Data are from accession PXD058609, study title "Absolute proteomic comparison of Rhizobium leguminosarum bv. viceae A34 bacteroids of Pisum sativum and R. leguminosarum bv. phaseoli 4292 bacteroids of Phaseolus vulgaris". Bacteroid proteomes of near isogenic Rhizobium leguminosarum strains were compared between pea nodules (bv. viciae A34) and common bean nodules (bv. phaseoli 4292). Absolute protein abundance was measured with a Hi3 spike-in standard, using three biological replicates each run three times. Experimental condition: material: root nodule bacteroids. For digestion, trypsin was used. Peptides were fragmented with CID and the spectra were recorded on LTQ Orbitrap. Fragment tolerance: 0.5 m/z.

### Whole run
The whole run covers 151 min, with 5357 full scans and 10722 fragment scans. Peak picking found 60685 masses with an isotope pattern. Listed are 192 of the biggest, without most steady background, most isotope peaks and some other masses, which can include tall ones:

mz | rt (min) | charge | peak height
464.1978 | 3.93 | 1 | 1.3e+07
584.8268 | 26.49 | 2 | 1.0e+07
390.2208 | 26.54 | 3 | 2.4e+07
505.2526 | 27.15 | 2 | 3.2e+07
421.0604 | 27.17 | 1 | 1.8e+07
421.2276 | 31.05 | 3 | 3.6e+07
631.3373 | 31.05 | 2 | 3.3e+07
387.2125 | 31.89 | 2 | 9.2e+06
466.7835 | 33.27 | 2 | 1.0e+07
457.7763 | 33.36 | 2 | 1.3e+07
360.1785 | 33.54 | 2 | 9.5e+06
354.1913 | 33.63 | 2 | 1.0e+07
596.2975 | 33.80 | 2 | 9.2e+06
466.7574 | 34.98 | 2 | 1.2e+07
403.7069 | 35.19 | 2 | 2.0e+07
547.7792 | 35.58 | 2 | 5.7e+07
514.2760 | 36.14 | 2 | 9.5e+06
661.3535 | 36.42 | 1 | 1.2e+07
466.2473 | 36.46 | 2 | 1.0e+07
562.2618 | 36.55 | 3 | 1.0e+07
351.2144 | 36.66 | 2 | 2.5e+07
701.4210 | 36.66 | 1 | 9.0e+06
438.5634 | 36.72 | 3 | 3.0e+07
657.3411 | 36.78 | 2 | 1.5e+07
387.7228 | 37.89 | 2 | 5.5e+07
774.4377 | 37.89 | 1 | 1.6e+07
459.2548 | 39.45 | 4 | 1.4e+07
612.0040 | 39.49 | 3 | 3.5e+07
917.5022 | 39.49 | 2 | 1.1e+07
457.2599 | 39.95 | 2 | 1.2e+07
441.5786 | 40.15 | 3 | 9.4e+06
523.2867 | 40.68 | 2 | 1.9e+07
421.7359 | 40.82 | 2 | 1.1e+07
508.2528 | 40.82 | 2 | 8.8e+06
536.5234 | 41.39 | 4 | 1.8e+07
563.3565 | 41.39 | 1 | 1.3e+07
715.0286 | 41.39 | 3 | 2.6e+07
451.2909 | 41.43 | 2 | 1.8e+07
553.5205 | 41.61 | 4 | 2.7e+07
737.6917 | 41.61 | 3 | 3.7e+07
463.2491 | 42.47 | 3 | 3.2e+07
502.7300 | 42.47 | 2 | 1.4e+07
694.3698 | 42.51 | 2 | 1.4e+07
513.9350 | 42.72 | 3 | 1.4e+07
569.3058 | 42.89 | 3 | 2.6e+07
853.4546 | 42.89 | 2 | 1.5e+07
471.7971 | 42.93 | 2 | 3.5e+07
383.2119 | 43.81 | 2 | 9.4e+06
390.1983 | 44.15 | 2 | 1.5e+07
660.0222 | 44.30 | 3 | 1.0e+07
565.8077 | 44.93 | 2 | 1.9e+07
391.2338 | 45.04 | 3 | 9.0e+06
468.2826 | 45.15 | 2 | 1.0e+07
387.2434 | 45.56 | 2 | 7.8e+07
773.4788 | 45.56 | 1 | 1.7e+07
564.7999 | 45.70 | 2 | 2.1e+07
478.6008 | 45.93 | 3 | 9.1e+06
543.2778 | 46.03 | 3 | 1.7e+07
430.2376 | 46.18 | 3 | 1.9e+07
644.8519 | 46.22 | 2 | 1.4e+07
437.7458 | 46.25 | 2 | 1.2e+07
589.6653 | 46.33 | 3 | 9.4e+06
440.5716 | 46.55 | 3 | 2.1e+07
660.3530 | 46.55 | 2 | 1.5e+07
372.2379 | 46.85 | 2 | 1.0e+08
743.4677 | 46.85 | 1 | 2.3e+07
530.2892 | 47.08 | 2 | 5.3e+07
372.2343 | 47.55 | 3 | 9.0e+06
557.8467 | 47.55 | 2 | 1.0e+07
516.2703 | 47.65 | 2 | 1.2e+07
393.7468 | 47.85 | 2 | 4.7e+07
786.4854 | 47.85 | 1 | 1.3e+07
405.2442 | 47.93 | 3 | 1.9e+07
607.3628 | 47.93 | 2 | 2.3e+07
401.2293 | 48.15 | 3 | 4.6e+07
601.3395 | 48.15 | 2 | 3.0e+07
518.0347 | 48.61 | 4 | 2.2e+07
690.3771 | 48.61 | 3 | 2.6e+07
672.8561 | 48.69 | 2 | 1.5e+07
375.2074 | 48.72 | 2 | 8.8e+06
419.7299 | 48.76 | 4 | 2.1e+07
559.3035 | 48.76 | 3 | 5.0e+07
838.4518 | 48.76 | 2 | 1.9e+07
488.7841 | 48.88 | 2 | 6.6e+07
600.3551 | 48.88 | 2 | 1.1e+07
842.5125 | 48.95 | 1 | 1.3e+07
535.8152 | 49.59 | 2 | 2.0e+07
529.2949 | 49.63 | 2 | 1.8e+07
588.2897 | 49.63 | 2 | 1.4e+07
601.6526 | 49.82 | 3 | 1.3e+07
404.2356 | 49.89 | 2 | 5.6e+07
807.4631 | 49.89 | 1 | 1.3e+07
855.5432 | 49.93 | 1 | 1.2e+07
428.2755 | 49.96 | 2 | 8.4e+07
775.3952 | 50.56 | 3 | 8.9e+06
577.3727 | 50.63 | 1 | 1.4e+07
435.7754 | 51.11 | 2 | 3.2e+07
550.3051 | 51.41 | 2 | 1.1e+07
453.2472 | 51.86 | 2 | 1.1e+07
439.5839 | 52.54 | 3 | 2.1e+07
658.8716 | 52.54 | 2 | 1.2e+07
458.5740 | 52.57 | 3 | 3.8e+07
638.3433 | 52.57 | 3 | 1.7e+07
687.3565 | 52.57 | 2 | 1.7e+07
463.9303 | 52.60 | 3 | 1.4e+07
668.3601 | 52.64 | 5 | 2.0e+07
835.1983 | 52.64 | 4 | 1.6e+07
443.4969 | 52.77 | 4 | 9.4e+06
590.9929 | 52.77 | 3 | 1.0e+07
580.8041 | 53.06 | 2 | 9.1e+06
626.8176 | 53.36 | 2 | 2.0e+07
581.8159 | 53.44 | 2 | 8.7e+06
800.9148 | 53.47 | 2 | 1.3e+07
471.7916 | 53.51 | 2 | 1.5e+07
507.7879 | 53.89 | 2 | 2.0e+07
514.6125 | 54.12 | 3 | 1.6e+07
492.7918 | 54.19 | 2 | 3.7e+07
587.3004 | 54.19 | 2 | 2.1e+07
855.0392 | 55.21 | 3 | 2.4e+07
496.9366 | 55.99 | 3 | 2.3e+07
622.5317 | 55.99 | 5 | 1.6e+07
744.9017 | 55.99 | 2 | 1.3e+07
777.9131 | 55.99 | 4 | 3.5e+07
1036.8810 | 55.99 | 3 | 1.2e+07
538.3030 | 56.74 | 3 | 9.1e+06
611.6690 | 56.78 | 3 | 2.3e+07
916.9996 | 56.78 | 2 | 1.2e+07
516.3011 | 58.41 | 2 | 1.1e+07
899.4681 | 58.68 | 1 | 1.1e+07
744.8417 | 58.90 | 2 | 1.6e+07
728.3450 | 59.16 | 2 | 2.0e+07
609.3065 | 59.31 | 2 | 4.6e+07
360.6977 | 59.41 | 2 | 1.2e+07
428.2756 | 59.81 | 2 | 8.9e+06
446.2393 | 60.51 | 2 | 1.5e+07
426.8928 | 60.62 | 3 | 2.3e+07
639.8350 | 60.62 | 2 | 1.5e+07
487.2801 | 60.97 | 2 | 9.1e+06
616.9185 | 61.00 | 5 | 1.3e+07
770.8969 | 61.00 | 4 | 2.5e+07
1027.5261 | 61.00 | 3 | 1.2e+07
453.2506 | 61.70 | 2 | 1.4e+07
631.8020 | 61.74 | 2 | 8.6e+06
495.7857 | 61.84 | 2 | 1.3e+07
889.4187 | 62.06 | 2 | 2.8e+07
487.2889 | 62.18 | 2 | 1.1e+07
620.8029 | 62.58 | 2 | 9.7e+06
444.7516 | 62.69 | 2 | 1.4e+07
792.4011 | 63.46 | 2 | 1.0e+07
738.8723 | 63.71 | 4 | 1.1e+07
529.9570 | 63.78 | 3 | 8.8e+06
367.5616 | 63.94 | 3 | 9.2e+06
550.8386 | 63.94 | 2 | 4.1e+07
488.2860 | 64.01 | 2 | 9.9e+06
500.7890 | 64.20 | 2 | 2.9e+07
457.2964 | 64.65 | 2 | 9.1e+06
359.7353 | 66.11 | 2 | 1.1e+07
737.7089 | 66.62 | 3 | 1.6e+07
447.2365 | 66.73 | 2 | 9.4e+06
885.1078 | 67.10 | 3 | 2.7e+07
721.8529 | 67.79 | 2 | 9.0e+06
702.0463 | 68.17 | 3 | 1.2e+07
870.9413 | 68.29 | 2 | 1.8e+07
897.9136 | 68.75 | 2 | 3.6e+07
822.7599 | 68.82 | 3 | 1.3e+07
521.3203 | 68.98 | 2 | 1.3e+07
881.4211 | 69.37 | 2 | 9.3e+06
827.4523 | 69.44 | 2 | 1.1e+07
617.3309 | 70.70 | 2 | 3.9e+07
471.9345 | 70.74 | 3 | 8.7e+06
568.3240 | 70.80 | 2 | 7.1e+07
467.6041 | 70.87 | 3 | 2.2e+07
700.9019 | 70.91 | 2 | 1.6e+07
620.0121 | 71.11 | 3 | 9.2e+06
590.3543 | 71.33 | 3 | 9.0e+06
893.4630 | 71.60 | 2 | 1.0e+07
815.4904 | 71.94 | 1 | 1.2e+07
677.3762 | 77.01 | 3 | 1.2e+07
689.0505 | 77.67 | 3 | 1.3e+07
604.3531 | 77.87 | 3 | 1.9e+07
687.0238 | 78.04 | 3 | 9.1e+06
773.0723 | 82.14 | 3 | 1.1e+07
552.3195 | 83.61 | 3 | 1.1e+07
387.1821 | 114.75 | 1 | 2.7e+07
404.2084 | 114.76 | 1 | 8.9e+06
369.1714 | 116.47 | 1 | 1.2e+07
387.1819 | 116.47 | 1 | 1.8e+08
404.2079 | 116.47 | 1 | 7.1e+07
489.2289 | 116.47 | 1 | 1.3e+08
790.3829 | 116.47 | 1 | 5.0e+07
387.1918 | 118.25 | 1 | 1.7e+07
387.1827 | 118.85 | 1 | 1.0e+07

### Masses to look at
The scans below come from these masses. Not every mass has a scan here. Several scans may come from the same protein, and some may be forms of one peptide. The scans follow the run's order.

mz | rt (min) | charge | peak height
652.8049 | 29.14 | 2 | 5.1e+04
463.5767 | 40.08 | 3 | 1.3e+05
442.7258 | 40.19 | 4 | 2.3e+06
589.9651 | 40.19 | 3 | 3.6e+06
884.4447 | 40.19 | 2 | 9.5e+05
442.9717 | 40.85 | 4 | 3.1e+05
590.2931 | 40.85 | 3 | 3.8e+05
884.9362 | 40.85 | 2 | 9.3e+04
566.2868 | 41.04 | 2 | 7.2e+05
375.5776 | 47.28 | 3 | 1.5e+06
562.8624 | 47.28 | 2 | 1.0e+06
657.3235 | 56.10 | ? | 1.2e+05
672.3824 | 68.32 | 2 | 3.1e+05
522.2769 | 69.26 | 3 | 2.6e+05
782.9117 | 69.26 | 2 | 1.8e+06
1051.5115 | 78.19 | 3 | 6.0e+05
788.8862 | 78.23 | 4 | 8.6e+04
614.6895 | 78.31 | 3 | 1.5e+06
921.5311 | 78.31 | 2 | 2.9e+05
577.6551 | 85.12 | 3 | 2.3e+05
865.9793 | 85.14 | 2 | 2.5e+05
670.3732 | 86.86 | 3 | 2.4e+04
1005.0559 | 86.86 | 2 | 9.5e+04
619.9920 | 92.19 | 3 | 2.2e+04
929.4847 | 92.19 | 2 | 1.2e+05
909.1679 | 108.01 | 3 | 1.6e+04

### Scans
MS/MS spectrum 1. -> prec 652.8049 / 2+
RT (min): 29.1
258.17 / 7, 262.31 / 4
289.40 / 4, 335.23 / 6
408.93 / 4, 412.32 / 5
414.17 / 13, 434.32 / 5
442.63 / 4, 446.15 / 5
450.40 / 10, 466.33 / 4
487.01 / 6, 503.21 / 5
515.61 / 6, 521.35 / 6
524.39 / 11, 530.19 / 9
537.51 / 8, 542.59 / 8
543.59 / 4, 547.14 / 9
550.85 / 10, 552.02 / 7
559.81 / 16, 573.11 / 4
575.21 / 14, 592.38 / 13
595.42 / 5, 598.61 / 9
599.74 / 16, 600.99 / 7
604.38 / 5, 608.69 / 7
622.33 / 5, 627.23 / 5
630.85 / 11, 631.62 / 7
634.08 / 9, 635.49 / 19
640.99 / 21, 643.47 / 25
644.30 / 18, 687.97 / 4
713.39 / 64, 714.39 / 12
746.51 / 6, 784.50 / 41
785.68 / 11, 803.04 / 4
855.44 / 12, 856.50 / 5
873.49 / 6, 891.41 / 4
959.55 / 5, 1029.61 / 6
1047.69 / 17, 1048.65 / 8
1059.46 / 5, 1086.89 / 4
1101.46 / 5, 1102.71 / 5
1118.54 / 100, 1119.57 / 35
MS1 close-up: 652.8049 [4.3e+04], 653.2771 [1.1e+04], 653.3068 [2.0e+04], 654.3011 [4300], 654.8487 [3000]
Explained peaks: 258.17 y3 | 335.23 b3 | 414.17 y4 | 450.40 b4 | 503.21 b5-H2O | 521.35 b5 | 524.39 y5-H2O or b11 2+ | 559.81 b12 2+ | 575.21 b6-NH3 | 592.38 b6 | 713.39 y8 | 714.39 y8 iso1 | 784.50 y9 | 785.68 y9 iso1 | 855.44 y10 | 856.50 y10 iso1 | 873.49 b10-H2O | 891.41 b10 | 1029.61 b11-H2O | 1047.69 b11 | 1048.65 b11 iso1 | 1101.46 b12-NH3 | 1118.54 b12 | 1119.57 b12 iso1
Proposed peptides:
1. YGNDAAGGGQRAPA [secure, 99%]

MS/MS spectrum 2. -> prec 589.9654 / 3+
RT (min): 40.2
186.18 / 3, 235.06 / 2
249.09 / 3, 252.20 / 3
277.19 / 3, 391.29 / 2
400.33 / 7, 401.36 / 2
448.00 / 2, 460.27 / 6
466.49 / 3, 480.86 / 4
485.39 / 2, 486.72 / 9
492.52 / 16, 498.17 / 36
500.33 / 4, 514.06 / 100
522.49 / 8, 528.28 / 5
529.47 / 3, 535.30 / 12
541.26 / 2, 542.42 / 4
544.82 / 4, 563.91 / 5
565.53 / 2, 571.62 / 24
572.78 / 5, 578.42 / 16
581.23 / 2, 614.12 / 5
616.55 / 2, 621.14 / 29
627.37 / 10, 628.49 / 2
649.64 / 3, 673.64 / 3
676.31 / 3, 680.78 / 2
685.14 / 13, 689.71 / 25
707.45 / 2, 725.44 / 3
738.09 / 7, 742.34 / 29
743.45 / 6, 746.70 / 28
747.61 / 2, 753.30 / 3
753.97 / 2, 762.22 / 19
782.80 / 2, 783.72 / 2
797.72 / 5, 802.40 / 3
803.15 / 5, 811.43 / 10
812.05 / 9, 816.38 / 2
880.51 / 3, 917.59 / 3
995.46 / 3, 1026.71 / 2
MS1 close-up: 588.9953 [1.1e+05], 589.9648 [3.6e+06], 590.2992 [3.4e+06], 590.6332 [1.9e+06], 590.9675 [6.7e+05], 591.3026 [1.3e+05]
Explained peaks: 249.09 a2 | 277.19 b2 | 391.29 b3 | 485.39 y10 2+ | 498.17 y15 3+ | 514.06 y11 2+ | 528.28 b4 | 542.42 y6 | 571.62 y12 2+ | 621.14 y13 2+ | 627.37 b5 | 628.49 b5 iso1 | 685.14 b13 2+ | 689.71 y14 2+ | 742.34 b6 | 743.45 b6 iso1 | 746.70 y15 2+ | 762.22 b15 2+ | 1026.71 y11
Proposed peptides:
1. FENHVDGGVRDAAPGVK [secure, 99%]

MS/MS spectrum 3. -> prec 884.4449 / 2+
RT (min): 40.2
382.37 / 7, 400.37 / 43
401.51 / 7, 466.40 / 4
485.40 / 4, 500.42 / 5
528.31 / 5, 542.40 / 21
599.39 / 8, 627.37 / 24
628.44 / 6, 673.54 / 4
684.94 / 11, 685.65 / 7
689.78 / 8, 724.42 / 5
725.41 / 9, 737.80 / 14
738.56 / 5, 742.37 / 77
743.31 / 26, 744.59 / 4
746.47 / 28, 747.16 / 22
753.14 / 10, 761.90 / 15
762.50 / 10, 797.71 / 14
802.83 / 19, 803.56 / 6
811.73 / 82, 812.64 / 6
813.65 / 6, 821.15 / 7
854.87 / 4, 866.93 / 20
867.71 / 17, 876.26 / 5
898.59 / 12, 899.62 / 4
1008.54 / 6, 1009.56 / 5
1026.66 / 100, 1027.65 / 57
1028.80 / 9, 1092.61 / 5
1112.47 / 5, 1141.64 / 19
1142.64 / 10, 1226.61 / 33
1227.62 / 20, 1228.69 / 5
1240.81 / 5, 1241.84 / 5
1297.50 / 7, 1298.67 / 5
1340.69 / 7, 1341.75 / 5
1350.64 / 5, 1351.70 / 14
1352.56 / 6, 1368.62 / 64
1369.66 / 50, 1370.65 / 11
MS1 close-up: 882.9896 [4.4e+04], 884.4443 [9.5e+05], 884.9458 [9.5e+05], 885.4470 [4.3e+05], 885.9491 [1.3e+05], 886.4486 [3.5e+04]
Same neutral mass as scan 2, in a different charge state and at about the same time. The peaks in common include that scan's b5, b6, b13 2+, b15 2+, y6, y10 2+, y11 and y15 2+.
Explained peaks: 382.37 y4-H2O | 400.37 y4 | 401.51 y4 iso1 | 485.40 y10 2+ | 500.42 a4 | 528.31 b4 | 542.40 y6 | 599.39 a5 | 627.37 b5 | 628.44 b5 iso1 | 684.94 b13 2+ | 724.42 b6-H2O | 725.41 b6-NH3 | 742.37 b6 | 743.31 b6 iso1 | 746.47 y15 2+ | 761.90 b15 2+ | 811.73 b16 2+ | 813.65 y8 | 1008.54 y11-H2O | 1026.66 y11 | 1027.65 y11 iso1 | 1141.64 y12 | 1142.64 y12 iso1 | 1226.61 b11 | 1227.62 b11 iso1 | 1240.81 y13 | 1297.50 b12 | 1298.67 b12 iso1 | 1340.69 a13 | 1350.64 b13-H2O | 1351.70 b13-NH3 | 1352.56 b13-NH3 iso1 | 1368.62 b13 | 1369.66 b13 iso1
Proposed peptides:
1. FENHVDGGVRDAAPGVK [secure, 99%]

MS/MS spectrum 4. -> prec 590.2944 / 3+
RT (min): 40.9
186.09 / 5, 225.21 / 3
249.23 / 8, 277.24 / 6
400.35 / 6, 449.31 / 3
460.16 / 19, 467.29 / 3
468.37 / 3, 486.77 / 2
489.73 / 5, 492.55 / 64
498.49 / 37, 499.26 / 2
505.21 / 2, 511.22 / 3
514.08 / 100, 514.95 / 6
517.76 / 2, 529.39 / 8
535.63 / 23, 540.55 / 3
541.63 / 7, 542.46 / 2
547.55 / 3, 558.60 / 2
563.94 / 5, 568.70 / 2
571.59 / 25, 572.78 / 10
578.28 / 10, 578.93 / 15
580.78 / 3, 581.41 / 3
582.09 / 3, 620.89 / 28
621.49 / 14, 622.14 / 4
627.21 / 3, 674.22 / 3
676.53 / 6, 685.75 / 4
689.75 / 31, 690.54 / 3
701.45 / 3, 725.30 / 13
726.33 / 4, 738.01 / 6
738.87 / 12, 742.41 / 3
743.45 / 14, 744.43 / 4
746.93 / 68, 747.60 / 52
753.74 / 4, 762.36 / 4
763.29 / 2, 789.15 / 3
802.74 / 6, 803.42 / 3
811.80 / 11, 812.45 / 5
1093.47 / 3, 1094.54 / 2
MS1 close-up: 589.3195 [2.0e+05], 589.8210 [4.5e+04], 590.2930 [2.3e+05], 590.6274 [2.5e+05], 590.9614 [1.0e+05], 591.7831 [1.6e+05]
Explained peaks: 249.23 a2 | 277.24 b2 | 400.35 y4 | 460.16 y14 3+ | 492.55 y15-H2O 3+ | 498.49 y15 3+ | 514.08 y11 2+ | 529.39 b4 | 571.59 y12 2+ | 620.89 y13 2+ | 689.75 y14 2+ | 725.30 b6-H2O or b14-H2O 2+ | 743.45 b6 | 744.43 b6 iso1 | 746.93 y15 2+ | 811.80 y16 2+ or b16 2+
Proposed peptides:
1. FEDHVDGGVRDAAPGVK [secure, 99%]

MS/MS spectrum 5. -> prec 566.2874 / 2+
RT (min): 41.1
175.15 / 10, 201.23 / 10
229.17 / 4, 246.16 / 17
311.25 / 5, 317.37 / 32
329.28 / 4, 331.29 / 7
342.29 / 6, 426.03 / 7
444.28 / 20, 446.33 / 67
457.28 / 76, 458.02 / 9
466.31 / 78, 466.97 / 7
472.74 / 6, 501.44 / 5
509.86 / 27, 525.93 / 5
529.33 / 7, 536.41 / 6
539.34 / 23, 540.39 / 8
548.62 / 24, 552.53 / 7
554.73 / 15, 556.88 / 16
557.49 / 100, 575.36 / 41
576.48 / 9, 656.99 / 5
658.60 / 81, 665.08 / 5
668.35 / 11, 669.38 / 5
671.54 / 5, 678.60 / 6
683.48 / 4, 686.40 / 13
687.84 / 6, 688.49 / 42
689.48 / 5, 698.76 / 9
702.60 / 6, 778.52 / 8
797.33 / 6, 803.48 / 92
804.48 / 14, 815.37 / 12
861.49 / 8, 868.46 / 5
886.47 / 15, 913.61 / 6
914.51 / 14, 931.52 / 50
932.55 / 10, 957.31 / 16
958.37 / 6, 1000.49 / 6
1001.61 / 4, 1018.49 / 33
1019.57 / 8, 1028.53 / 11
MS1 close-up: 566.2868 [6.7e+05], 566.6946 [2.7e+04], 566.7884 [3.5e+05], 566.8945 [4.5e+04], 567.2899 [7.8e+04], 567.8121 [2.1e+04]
Explained peaks: 175.15 y1 | 201.23 b2 | 229.17 y2-NH3 | 246.16 y2 | 311.25 b3-H2O | 317.37 y3 | 329.28 b3 | 444.28 b4 | 446.33 y4 | 466.31 y8 2+ | 509.86 y9 2+ | 529.33 a5 | 539.34 b5-H2O | 557.49 precursor-H2O 2+ | 575.36 y5 | 576.48 y5 iso1 | 668.35 b6-H2O | 671.54 y6-NH3 | 686.40 b6 | 688.49 y6 | 689.48 y6 iso1 | 797.33 b7-H2O | 803.48 y7 | 804.48 y7 iso1 | 815.37 b7 | 868.46 b8-H2O | 886.47 b8 | 913.61 y8-H2O | 914.51 y8-NH3 | 931.52 y8 | 932.55 y8 iso1 | 957.31 b9 | 958.37 b9 iso1 | 1000.49 y9-H2O | 1018.49 y9 | 1019.57 y9 iso1
Proposed peptides:
1. ISQDLEEAAR [secure, 99%]

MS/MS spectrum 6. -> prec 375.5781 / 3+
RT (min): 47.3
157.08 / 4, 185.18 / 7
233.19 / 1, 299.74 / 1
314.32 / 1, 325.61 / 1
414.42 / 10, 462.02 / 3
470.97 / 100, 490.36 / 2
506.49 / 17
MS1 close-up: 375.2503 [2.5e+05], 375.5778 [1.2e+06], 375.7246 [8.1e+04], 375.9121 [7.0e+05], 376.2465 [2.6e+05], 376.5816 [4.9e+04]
Explained peaks: 157.08 a2 | 185.18 b2 | 414.42 y8 2+ | 462.02 y9-H2O 2+ | 470.97 y9 2+ | 506.49 y10 2+
Proposed peptides:
1. IALGATPVVRK [probable, 90%]

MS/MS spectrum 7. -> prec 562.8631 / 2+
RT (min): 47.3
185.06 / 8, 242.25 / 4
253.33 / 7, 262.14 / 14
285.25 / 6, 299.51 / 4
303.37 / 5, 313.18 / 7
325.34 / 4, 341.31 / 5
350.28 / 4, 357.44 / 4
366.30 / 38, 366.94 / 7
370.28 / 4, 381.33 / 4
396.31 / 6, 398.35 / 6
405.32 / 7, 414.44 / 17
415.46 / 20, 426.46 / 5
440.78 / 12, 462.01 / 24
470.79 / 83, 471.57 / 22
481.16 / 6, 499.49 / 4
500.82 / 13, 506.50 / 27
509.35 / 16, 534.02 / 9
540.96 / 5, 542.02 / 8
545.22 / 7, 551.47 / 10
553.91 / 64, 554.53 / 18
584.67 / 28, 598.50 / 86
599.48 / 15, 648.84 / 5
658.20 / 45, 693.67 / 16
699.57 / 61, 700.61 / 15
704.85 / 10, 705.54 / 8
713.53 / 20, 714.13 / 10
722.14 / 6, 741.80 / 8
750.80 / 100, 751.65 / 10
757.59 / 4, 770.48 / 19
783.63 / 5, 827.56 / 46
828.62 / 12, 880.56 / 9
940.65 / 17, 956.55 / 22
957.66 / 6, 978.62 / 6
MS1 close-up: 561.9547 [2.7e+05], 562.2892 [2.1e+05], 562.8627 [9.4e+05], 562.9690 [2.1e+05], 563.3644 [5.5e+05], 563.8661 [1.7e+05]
The same neutral mass as scan 6, in a different charge state and at about the same time. The peaks in common include that scan's b2, y8 2+, y9 2+ and y10 2+.
Explained peaks: 185.06 b2 | 285.25 y2-H2O | 303.37 y2 | 350.28 y6 2+ | 398.35 a5 | 414.44 y8 2+ | 426.46 b5 | 462.01 y9-H2O 2+ | 470.79 y9 2+ | 506.50 y10 2+ | 509.35 b6-H2O | 553.91 precursor-H2O 2+ | 598.50 y5 | 599.48 y5 iso1 | 699.57 y6 | 700.61 y6 iso1 | 705.54 b8-H2O | 770.48 y7 | 827.56 y8 | 828.62 y8 iso1 | 940.65 y9 | 978.62 b10
Proposed peptides:
1. IALGATPVVRK [secure, 99%]

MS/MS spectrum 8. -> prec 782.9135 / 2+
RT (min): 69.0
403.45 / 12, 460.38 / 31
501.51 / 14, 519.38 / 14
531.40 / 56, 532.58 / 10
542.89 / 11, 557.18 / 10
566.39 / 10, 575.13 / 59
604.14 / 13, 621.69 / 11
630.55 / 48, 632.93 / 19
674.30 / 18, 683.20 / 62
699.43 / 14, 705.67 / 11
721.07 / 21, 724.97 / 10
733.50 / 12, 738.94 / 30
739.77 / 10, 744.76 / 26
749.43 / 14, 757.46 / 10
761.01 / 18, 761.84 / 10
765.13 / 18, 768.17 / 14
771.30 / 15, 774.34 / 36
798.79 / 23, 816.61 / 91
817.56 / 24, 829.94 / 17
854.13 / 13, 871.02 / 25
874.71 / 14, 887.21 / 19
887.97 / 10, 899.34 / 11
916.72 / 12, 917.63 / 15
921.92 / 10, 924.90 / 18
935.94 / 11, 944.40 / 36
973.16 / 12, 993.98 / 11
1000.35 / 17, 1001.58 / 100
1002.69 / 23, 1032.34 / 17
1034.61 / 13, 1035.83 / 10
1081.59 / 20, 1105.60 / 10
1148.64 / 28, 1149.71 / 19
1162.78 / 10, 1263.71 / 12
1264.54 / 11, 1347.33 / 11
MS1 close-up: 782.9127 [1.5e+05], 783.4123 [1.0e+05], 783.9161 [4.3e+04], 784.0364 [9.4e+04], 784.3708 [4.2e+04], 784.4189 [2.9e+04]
Explained peaks: 403.45 y5 | 460.38 y6 | 501.51 y11 2+ | 531.40 y7 | 532.58 y7 iso1 | 575.13 y12 2+ | 630.55 y8 | 683.20 y14 2+ | 749.43 b7 | 774.34 precursor-H2O 2+ | 816.61 y9 | 817.56 y9 iso1 | 917.63 b8-H2O | 944.40 y10 | 1001.58 y11 | 1002.69 y11 iso1 | 1034.61 b9 | 1105.60 b10 | 1148.64 y12 | 1149.71 y12 iso1 | 1162.78 b11 | 1263.71 y13 | 1264.54 y13 iso1
Proposed peptides:
1. SLTDFGKWVAGGGAAK [secure, 99%]

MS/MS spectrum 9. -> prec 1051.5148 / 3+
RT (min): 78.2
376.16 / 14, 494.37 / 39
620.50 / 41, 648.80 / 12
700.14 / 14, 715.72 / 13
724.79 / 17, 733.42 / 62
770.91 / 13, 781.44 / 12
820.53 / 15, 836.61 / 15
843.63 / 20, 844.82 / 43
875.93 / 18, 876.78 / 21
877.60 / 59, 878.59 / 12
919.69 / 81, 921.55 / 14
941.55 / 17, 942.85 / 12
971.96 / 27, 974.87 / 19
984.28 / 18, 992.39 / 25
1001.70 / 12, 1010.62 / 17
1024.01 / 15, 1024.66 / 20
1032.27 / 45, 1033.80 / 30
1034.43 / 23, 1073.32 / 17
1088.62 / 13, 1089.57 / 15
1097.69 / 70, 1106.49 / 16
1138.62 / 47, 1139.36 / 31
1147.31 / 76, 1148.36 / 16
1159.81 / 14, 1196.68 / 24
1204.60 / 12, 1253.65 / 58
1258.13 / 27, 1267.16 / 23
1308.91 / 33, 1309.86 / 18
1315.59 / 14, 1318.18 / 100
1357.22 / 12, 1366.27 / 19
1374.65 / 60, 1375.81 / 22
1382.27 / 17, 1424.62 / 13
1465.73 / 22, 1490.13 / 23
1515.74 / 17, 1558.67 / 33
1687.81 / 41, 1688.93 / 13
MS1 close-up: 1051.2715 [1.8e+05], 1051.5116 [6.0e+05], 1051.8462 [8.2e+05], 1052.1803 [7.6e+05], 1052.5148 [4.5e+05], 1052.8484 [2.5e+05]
Explained peaks: 620.50 y5 | 733.42 y6 | 770.91 b14-H2O 2+ | 820.53 y7 | 844.82 b15 2+ | 875.93 y15 2+ | 877.60 y8 | 878.59 y8 iso1 | 919.69 y16 2+ | 941.55 b9-H2O or b17-H2O 2+ | 984.28 y17 2+ | 992.39 y9 | 1024.01 b18 2+ | 1088.62 y10-H2O or y19-H2O 2+ | 1097.69 y19 2+ | 1106.49 y10 | 1138.62 b20 2+ | 1147.31 y20 2+ | 1196.68 y21 2+ | 1253.65 y11 | 1258.13 b23-H2O 2+ | 1267.16 b23 2+ | 1315.59 b12 | 1374.65 y24 2+ | 1382.27 b25 2+ | 1424.62 y25 2+ | 1465.73 y13 | 1490.13 b27 2+ | 1558.67 b14 | 1687.81 b15 | 1688.93 b15 iso1
Proposed peptides:
1. FGTVLENVVLNESREPDFNDGSLTENTR [secure, 99%]

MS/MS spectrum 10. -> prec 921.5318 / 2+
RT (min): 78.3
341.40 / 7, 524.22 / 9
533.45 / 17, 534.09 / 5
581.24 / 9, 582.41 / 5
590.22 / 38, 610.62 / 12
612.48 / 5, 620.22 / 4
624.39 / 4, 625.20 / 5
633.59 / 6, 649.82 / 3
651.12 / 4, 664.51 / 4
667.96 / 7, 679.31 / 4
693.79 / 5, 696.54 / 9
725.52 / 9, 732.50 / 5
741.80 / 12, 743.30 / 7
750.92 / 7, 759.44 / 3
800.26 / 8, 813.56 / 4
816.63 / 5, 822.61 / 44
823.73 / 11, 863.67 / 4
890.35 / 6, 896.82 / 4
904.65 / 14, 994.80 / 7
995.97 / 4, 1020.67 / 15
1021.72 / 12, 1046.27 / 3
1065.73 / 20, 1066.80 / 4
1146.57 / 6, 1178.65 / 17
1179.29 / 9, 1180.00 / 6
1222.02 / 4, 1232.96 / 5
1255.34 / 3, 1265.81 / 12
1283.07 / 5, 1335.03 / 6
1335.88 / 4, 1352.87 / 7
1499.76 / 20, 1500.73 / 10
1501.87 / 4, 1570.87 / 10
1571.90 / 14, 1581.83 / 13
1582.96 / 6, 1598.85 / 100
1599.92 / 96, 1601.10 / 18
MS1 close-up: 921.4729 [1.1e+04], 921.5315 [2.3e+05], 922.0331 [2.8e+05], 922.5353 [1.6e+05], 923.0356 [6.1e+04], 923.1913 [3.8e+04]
Explained peaks: 341.40 b3 | 533.45 b10 2+ | 590.22 b11 2+ | 610.62 b5 | 664.51 y6 | 759.44 y7-H2O | 822.61 b7 | 823.73 b7 iso1 | 994.80 b9 | 995.97 b9 iso1 | 1020.67 y10 | 1065.73 b10 | 1066.80 b10 iso1 | 1178.65 b11 | 1265.81 b12 | 1352.87 b13 | 1499.76 b14 | 1500.73 b14 iso1 | 1581.83 b15-NH3 | 1582.96 b15-NH3 iso1 | 1598.85 b15 | 1599.92 b15 iso1
Proposed peptides:
1. NLLIRPDTAALSSFVPK [secure, 99%]

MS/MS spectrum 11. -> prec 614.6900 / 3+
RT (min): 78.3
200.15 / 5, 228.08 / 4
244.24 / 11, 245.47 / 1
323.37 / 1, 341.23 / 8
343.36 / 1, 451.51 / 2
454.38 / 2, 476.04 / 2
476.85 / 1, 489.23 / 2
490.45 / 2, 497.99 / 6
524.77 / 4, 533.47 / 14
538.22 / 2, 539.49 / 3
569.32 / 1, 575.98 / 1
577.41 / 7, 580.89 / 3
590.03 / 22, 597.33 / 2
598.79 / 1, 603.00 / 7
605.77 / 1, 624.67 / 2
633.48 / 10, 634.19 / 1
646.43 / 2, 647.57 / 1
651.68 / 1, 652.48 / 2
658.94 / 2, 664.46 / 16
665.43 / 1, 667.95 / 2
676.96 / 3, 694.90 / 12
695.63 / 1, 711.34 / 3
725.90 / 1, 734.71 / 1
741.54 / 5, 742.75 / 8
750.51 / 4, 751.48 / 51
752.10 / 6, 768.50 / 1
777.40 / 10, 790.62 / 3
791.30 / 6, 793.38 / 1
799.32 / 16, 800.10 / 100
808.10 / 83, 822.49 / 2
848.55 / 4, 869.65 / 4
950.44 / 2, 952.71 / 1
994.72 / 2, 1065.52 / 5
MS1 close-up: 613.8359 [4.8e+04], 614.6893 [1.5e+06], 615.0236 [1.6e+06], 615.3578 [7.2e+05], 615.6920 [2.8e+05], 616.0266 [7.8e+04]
Same neutral mass as scan 10, in a different charge state and at about the same time. Shared peaks include scan 10's b3, b7, b10, b10 2+, b11 2+ and y6.
Explained peaks: 200.15 a2 | 228.08 b2 | 244.24 y2 | 341.23 b3 | 490.45 y4 | 497.99 b9 2+ | 533.47 b10 2+ | 577.41 y5 | 580.89 b11-H2O 2+ | 590.03 b11 2+ | 633.48 b12 2+ | 664.46 y6 | 665.43 y6 iso1 | 667.95 b13-H2O 2+ | 676.96 b13 2+ | 694.90 y13 2+ | 741.54 b14-H2O 2+ | 750.51 b14 2+ | 751.48 y14 2+ | 777.40 y7 | 800.10 b15 2+ | 808.10 y15 2+ | 822.49 b7 | 1065.52 b10
Proposed peptides:
1. NLLIRPDTAALSSFVPK [secure, 99%]

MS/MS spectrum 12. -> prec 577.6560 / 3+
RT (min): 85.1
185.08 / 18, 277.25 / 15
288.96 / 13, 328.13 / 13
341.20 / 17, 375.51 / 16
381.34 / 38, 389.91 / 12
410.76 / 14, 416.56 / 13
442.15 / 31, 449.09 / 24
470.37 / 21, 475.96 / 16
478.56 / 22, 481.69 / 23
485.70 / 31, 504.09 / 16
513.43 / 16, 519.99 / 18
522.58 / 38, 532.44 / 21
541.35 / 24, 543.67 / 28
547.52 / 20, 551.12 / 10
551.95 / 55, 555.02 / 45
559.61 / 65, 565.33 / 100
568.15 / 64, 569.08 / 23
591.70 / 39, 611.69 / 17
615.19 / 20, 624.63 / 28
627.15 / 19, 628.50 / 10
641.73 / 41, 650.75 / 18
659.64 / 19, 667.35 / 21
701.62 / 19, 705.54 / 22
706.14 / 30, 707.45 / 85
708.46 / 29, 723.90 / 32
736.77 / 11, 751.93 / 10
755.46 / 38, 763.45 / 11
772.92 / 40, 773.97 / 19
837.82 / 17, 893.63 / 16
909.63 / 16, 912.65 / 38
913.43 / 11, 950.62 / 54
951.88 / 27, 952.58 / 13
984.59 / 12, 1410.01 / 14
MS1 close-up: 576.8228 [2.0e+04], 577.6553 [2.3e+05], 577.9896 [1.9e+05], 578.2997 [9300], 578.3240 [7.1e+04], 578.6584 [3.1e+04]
Explained peaks: 504.09 y9 2+ or b11-H2O 2+ | 522.58 y4 | 532.44 b12-H2O 2+ | 541.35 b12 2+ | 624.63 b7 | 705.54 b15 2+ | 707.45 y6 | 708.46 y6 iso1 | 893.63 b10-H2O | 1410.01 b15
Proposed peptides:
1. ALLAAALTGELGQAEFR [probable, 90%]

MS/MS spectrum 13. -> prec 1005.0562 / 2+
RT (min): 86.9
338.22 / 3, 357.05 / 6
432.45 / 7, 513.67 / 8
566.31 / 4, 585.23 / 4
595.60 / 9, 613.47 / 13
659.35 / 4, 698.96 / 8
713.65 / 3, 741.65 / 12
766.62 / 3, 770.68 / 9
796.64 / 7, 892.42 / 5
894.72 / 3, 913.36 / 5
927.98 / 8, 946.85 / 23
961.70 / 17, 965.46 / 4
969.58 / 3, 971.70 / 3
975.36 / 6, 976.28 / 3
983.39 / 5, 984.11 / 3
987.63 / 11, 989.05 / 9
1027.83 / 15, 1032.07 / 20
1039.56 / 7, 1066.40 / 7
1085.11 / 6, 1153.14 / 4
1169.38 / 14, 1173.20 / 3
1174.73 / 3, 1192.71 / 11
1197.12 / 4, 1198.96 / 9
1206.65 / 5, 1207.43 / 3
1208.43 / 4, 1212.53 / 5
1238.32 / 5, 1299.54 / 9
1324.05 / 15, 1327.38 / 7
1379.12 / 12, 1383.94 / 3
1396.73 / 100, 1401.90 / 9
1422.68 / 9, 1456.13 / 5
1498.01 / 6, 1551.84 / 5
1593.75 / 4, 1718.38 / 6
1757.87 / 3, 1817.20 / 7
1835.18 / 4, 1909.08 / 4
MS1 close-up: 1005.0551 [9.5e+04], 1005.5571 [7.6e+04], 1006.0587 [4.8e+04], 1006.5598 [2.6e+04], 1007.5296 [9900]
Explained peaks: 595.60 b5-H2O | 613.47 b5 | 698.96 y13 2+ | 894.72 b8 | 913.36 y8-NH3 | 965.46 b9 | 1212.53 y11 | 1299.54 y12 | 1396.73 y13 | 1551.84 b14 | 1593.75 y15-NH3 | 1835.18 b17
Proposed peptides:
1. IVWLTPSPANNTWALAVR [probable, 90%]

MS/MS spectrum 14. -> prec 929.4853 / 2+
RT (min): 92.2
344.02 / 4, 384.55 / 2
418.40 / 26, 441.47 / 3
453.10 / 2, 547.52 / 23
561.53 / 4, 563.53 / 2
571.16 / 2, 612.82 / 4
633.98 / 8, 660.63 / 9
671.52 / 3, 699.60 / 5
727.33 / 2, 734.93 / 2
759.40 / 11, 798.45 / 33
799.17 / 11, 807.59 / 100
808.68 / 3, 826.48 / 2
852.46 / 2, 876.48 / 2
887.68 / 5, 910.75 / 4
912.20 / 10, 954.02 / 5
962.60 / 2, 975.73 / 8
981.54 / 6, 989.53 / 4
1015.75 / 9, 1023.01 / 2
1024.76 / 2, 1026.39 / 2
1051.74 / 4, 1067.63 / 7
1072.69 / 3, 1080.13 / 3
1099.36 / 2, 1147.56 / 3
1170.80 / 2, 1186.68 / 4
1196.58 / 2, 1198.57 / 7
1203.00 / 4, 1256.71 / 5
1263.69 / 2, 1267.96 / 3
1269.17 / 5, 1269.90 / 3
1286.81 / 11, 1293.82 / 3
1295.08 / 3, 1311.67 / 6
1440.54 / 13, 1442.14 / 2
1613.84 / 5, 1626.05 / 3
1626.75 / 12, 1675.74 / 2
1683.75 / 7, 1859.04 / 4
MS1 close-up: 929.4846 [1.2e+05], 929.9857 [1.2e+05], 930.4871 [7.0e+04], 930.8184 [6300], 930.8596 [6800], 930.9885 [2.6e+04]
Explained peaks: 418.40 y3 | 547.52 y4 | 660.63 y5 | 759.40 y6 | 798.45 y14-H2O 2+ | 807.59 y14 2+ | 887.68 y7 | 1015.75 y8 | 1198.57 b11 | 1286.81 y11 | 1293.82 b12-H2O | 1311.67 b12 | 1440.54 b13 | 1613.84 y14 | 1626.75 b14 | 1683.75 b15
Proposed peptides:
1. MIPTESALQQVLEWGR [secure, 99%]

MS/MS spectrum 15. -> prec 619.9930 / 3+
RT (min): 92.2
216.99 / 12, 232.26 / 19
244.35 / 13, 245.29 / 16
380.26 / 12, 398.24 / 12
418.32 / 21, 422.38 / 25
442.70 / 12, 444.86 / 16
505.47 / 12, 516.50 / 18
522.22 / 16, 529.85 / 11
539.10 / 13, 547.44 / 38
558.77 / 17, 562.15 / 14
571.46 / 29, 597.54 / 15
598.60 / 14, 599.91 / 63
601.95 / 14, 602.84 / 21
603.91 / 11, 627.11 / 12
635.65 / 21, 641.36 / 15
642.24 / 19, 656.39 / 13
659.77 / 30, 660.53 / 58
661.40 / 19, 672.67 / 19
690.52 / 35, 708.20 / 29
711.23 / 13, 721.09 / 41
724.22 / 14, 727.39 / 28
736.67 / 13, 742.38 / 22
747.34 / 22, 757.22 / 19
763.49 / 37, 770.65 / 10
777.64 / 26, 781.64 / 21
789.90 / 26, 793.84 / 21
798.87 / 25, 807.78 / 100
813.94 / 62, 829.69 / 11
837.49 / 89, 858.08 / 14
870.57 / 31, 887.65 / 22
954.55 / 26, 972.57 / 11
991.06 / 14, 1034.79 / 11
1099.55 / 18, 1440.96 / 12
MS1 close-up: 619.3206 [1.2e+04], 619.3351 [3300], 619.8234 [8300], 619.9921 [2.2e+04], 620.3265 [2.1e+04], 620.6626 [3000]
Same neutral mass as scan 14, at another charge and at about the same time. The peaks in common include scan 14's b13, y3, y4, y5, y7 and y14 2+.
Explained peaks: 232.26 y2 | 245.29 b2 | 418.32 y3 | 422.38 b8 2+ | 547.44 y4 | 599.91 b11 2+ | 641.36 b6-H2O | 656.39 b12 2+ | 660.53 y5 | 661.40 y5 iso1 | 721.09 b13 2+ | 807.78 y14 2+ | 813.94 b14 2+ | 870.57 y7-NH3 | 887.65 y7 | 1099.55 b10 | 1440.96 b13
Proposed peptides:
1. MIPTESALQQVLEWGR [secure, 99%]

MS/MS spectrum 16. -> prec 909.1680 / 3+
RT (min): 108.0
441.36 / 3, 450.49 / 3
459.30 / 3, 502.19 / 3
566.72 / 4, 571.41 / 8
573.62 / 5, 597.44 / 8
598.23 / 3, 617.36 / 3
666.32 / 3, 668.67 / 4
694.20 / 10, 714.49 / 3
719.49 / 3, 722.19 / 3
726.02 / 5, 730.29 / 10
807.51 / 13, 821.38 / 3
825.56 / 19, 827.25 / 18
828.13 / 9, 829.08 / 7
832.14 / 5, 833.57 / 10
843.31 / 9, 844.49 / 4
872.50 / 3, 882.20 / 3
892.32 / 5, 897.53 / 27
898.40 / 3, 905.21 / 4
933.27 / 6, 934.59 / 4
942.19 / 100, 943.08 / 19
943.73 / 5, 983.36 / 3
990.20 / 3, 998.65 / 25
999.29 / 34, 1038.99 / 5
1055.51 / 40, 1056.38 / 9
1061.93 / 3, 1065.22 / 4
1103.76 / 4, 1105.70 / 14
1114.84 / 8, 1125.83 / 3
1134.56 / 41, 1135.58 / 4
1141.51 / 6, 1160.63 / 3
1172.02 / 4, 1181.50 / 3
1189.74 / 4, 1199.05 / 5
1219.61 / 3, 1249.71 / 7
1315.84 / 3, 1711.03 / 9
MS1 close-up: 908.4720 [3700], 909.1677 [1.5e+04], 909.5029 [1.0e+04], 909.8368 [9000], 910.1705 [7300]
Explained peaks: 459.30 b4 | 617.36 b6 | 730.29 b7 | 825.56 b8-H2O | 827.25 y24-H2O 3+ | 833.57 y24 3+ | 843.31 b8 | 844.49 b8 iso1 | 872.50 a9 | 942.19 y18 2+ | 998.65 y19 2+ | 1055.51 y20 2+ | 1105.70 y21 2+ | 1134.56 y22 2+ | 1315.84 y12
Proposed peptides:
1. IDTEGTLLGNVIALALEANGIKTQDR [probable, 90%]

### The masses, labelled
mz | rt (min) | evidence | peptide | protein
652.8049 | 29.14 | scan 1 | YGNDAAGGGQRAPA | Terpenoid/isoprenoid biosynthesis protein (A0A7W9ZZN9)
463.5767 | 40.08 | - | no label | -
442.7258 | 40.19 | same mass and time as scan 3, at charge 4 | FENHVDGGVRDAAPGVK | a variant or close relative of pckA
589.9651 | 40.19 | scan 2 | FENHVDGGVRDAAPGVK | a variant or close relative of pckA
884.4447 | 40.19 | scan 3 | FENHVDGGVRDAAPGVK | a variant or close relative of pckA
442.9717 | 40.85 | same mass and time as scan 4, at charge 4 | FEDHVDGGVRDAAPGVK | a variant or close relative of pckA
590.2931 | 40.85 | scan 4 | FEDHVDGGVRDAAPGVK | a variant or close relative of pckA
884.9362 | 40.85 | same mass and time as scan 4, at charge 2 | FEDHVDGGVRDAAPGVK | a variant or close relative of pckA
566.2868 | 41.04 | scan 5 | ISQDLEEAAR | atpF
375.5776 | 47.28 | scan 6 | IALGATPVVRK | ABC transporter permease (A0A179C1R4)
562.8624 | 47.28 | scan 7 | IALGATPVVRK | ABC transporter permease (A0A179C1R4)
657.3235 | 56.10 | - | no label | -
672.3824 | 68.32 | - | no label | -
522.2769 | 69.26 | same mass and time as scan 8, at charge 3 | SLTDFGKWVAGGGAAK | ABC transporter permease (A0A179C1R4)
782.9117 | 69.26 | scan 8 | SLTDFGKWVAGGGAAK | ABC transporter permease (A0A179C1R4)
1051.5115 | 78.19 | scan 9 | FGTVLENVVLNESREPDFNDGSLTENTR | a variant or close relative of pckA
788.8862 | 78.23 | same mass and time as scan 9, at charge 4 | FGTVLENVVLNESREPDFNDGSLTENTR | a variant or close relative of pckA
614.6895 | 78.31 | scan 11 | NLLIRPDTAALSSFVPK | a variant or close relative of pckA
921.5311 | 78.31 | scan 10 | NLLIRPDTAALSSFVPK | a variant or close relative of pckA
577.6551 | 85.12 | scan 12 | ALLAAALTGELGQAEFR | a variant or close relative of pckA
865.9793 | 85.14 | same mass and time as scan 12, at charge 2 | ALLAAALTGELGQAEFR | a variant or close relative of pckA
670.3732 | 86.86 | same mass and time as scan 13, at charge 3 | IVWLTPSPANNTWALAVR | ABC transporter permease (A0A179C1R4)
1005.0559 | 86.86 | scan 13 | IVWLTPSPANNTWALAVR | ABC transporter permease (A0A179C1R4)
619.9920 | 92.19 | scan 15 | MIPTESALQQVLEWGR | Terpenoid/isoprenoid biosynthesis protein (A0A7W9ZZN9)
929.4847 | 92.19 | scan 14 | MIPTESALQQVLEWGR | Terpenoid/isoprenoid biosynthesis protein (A0A7W9ZZN9)
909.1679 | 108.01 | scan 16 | IDTEGTLLGNVIALALEANGIKTQDR | ABC transporter permease (A0A179C1R4)

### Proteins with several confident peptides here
- Scans 1, 14 and 15: 2 peptides of Terpenoid/isoprenoid biosynthesis protein (GGE66_006434, A0A7W9ZZN9). These scans cover residues 1-16 and 287-300 of its 300 residues.
- Scans 2, 3, 4, 9, 10, 11 and 12: 5 peptides of Phosphoenolpyruvate carboxykinase (ATP) (pckA, B5ZV86) or of its close relatives.
- Scans 6, 7, 8, 13 and 16: 4 peptides of ABC transporter permease (A4U53_11550, A0A179C1R4). These scans cover residues 30-66, 115-132 and 143-158 of its 302 residues.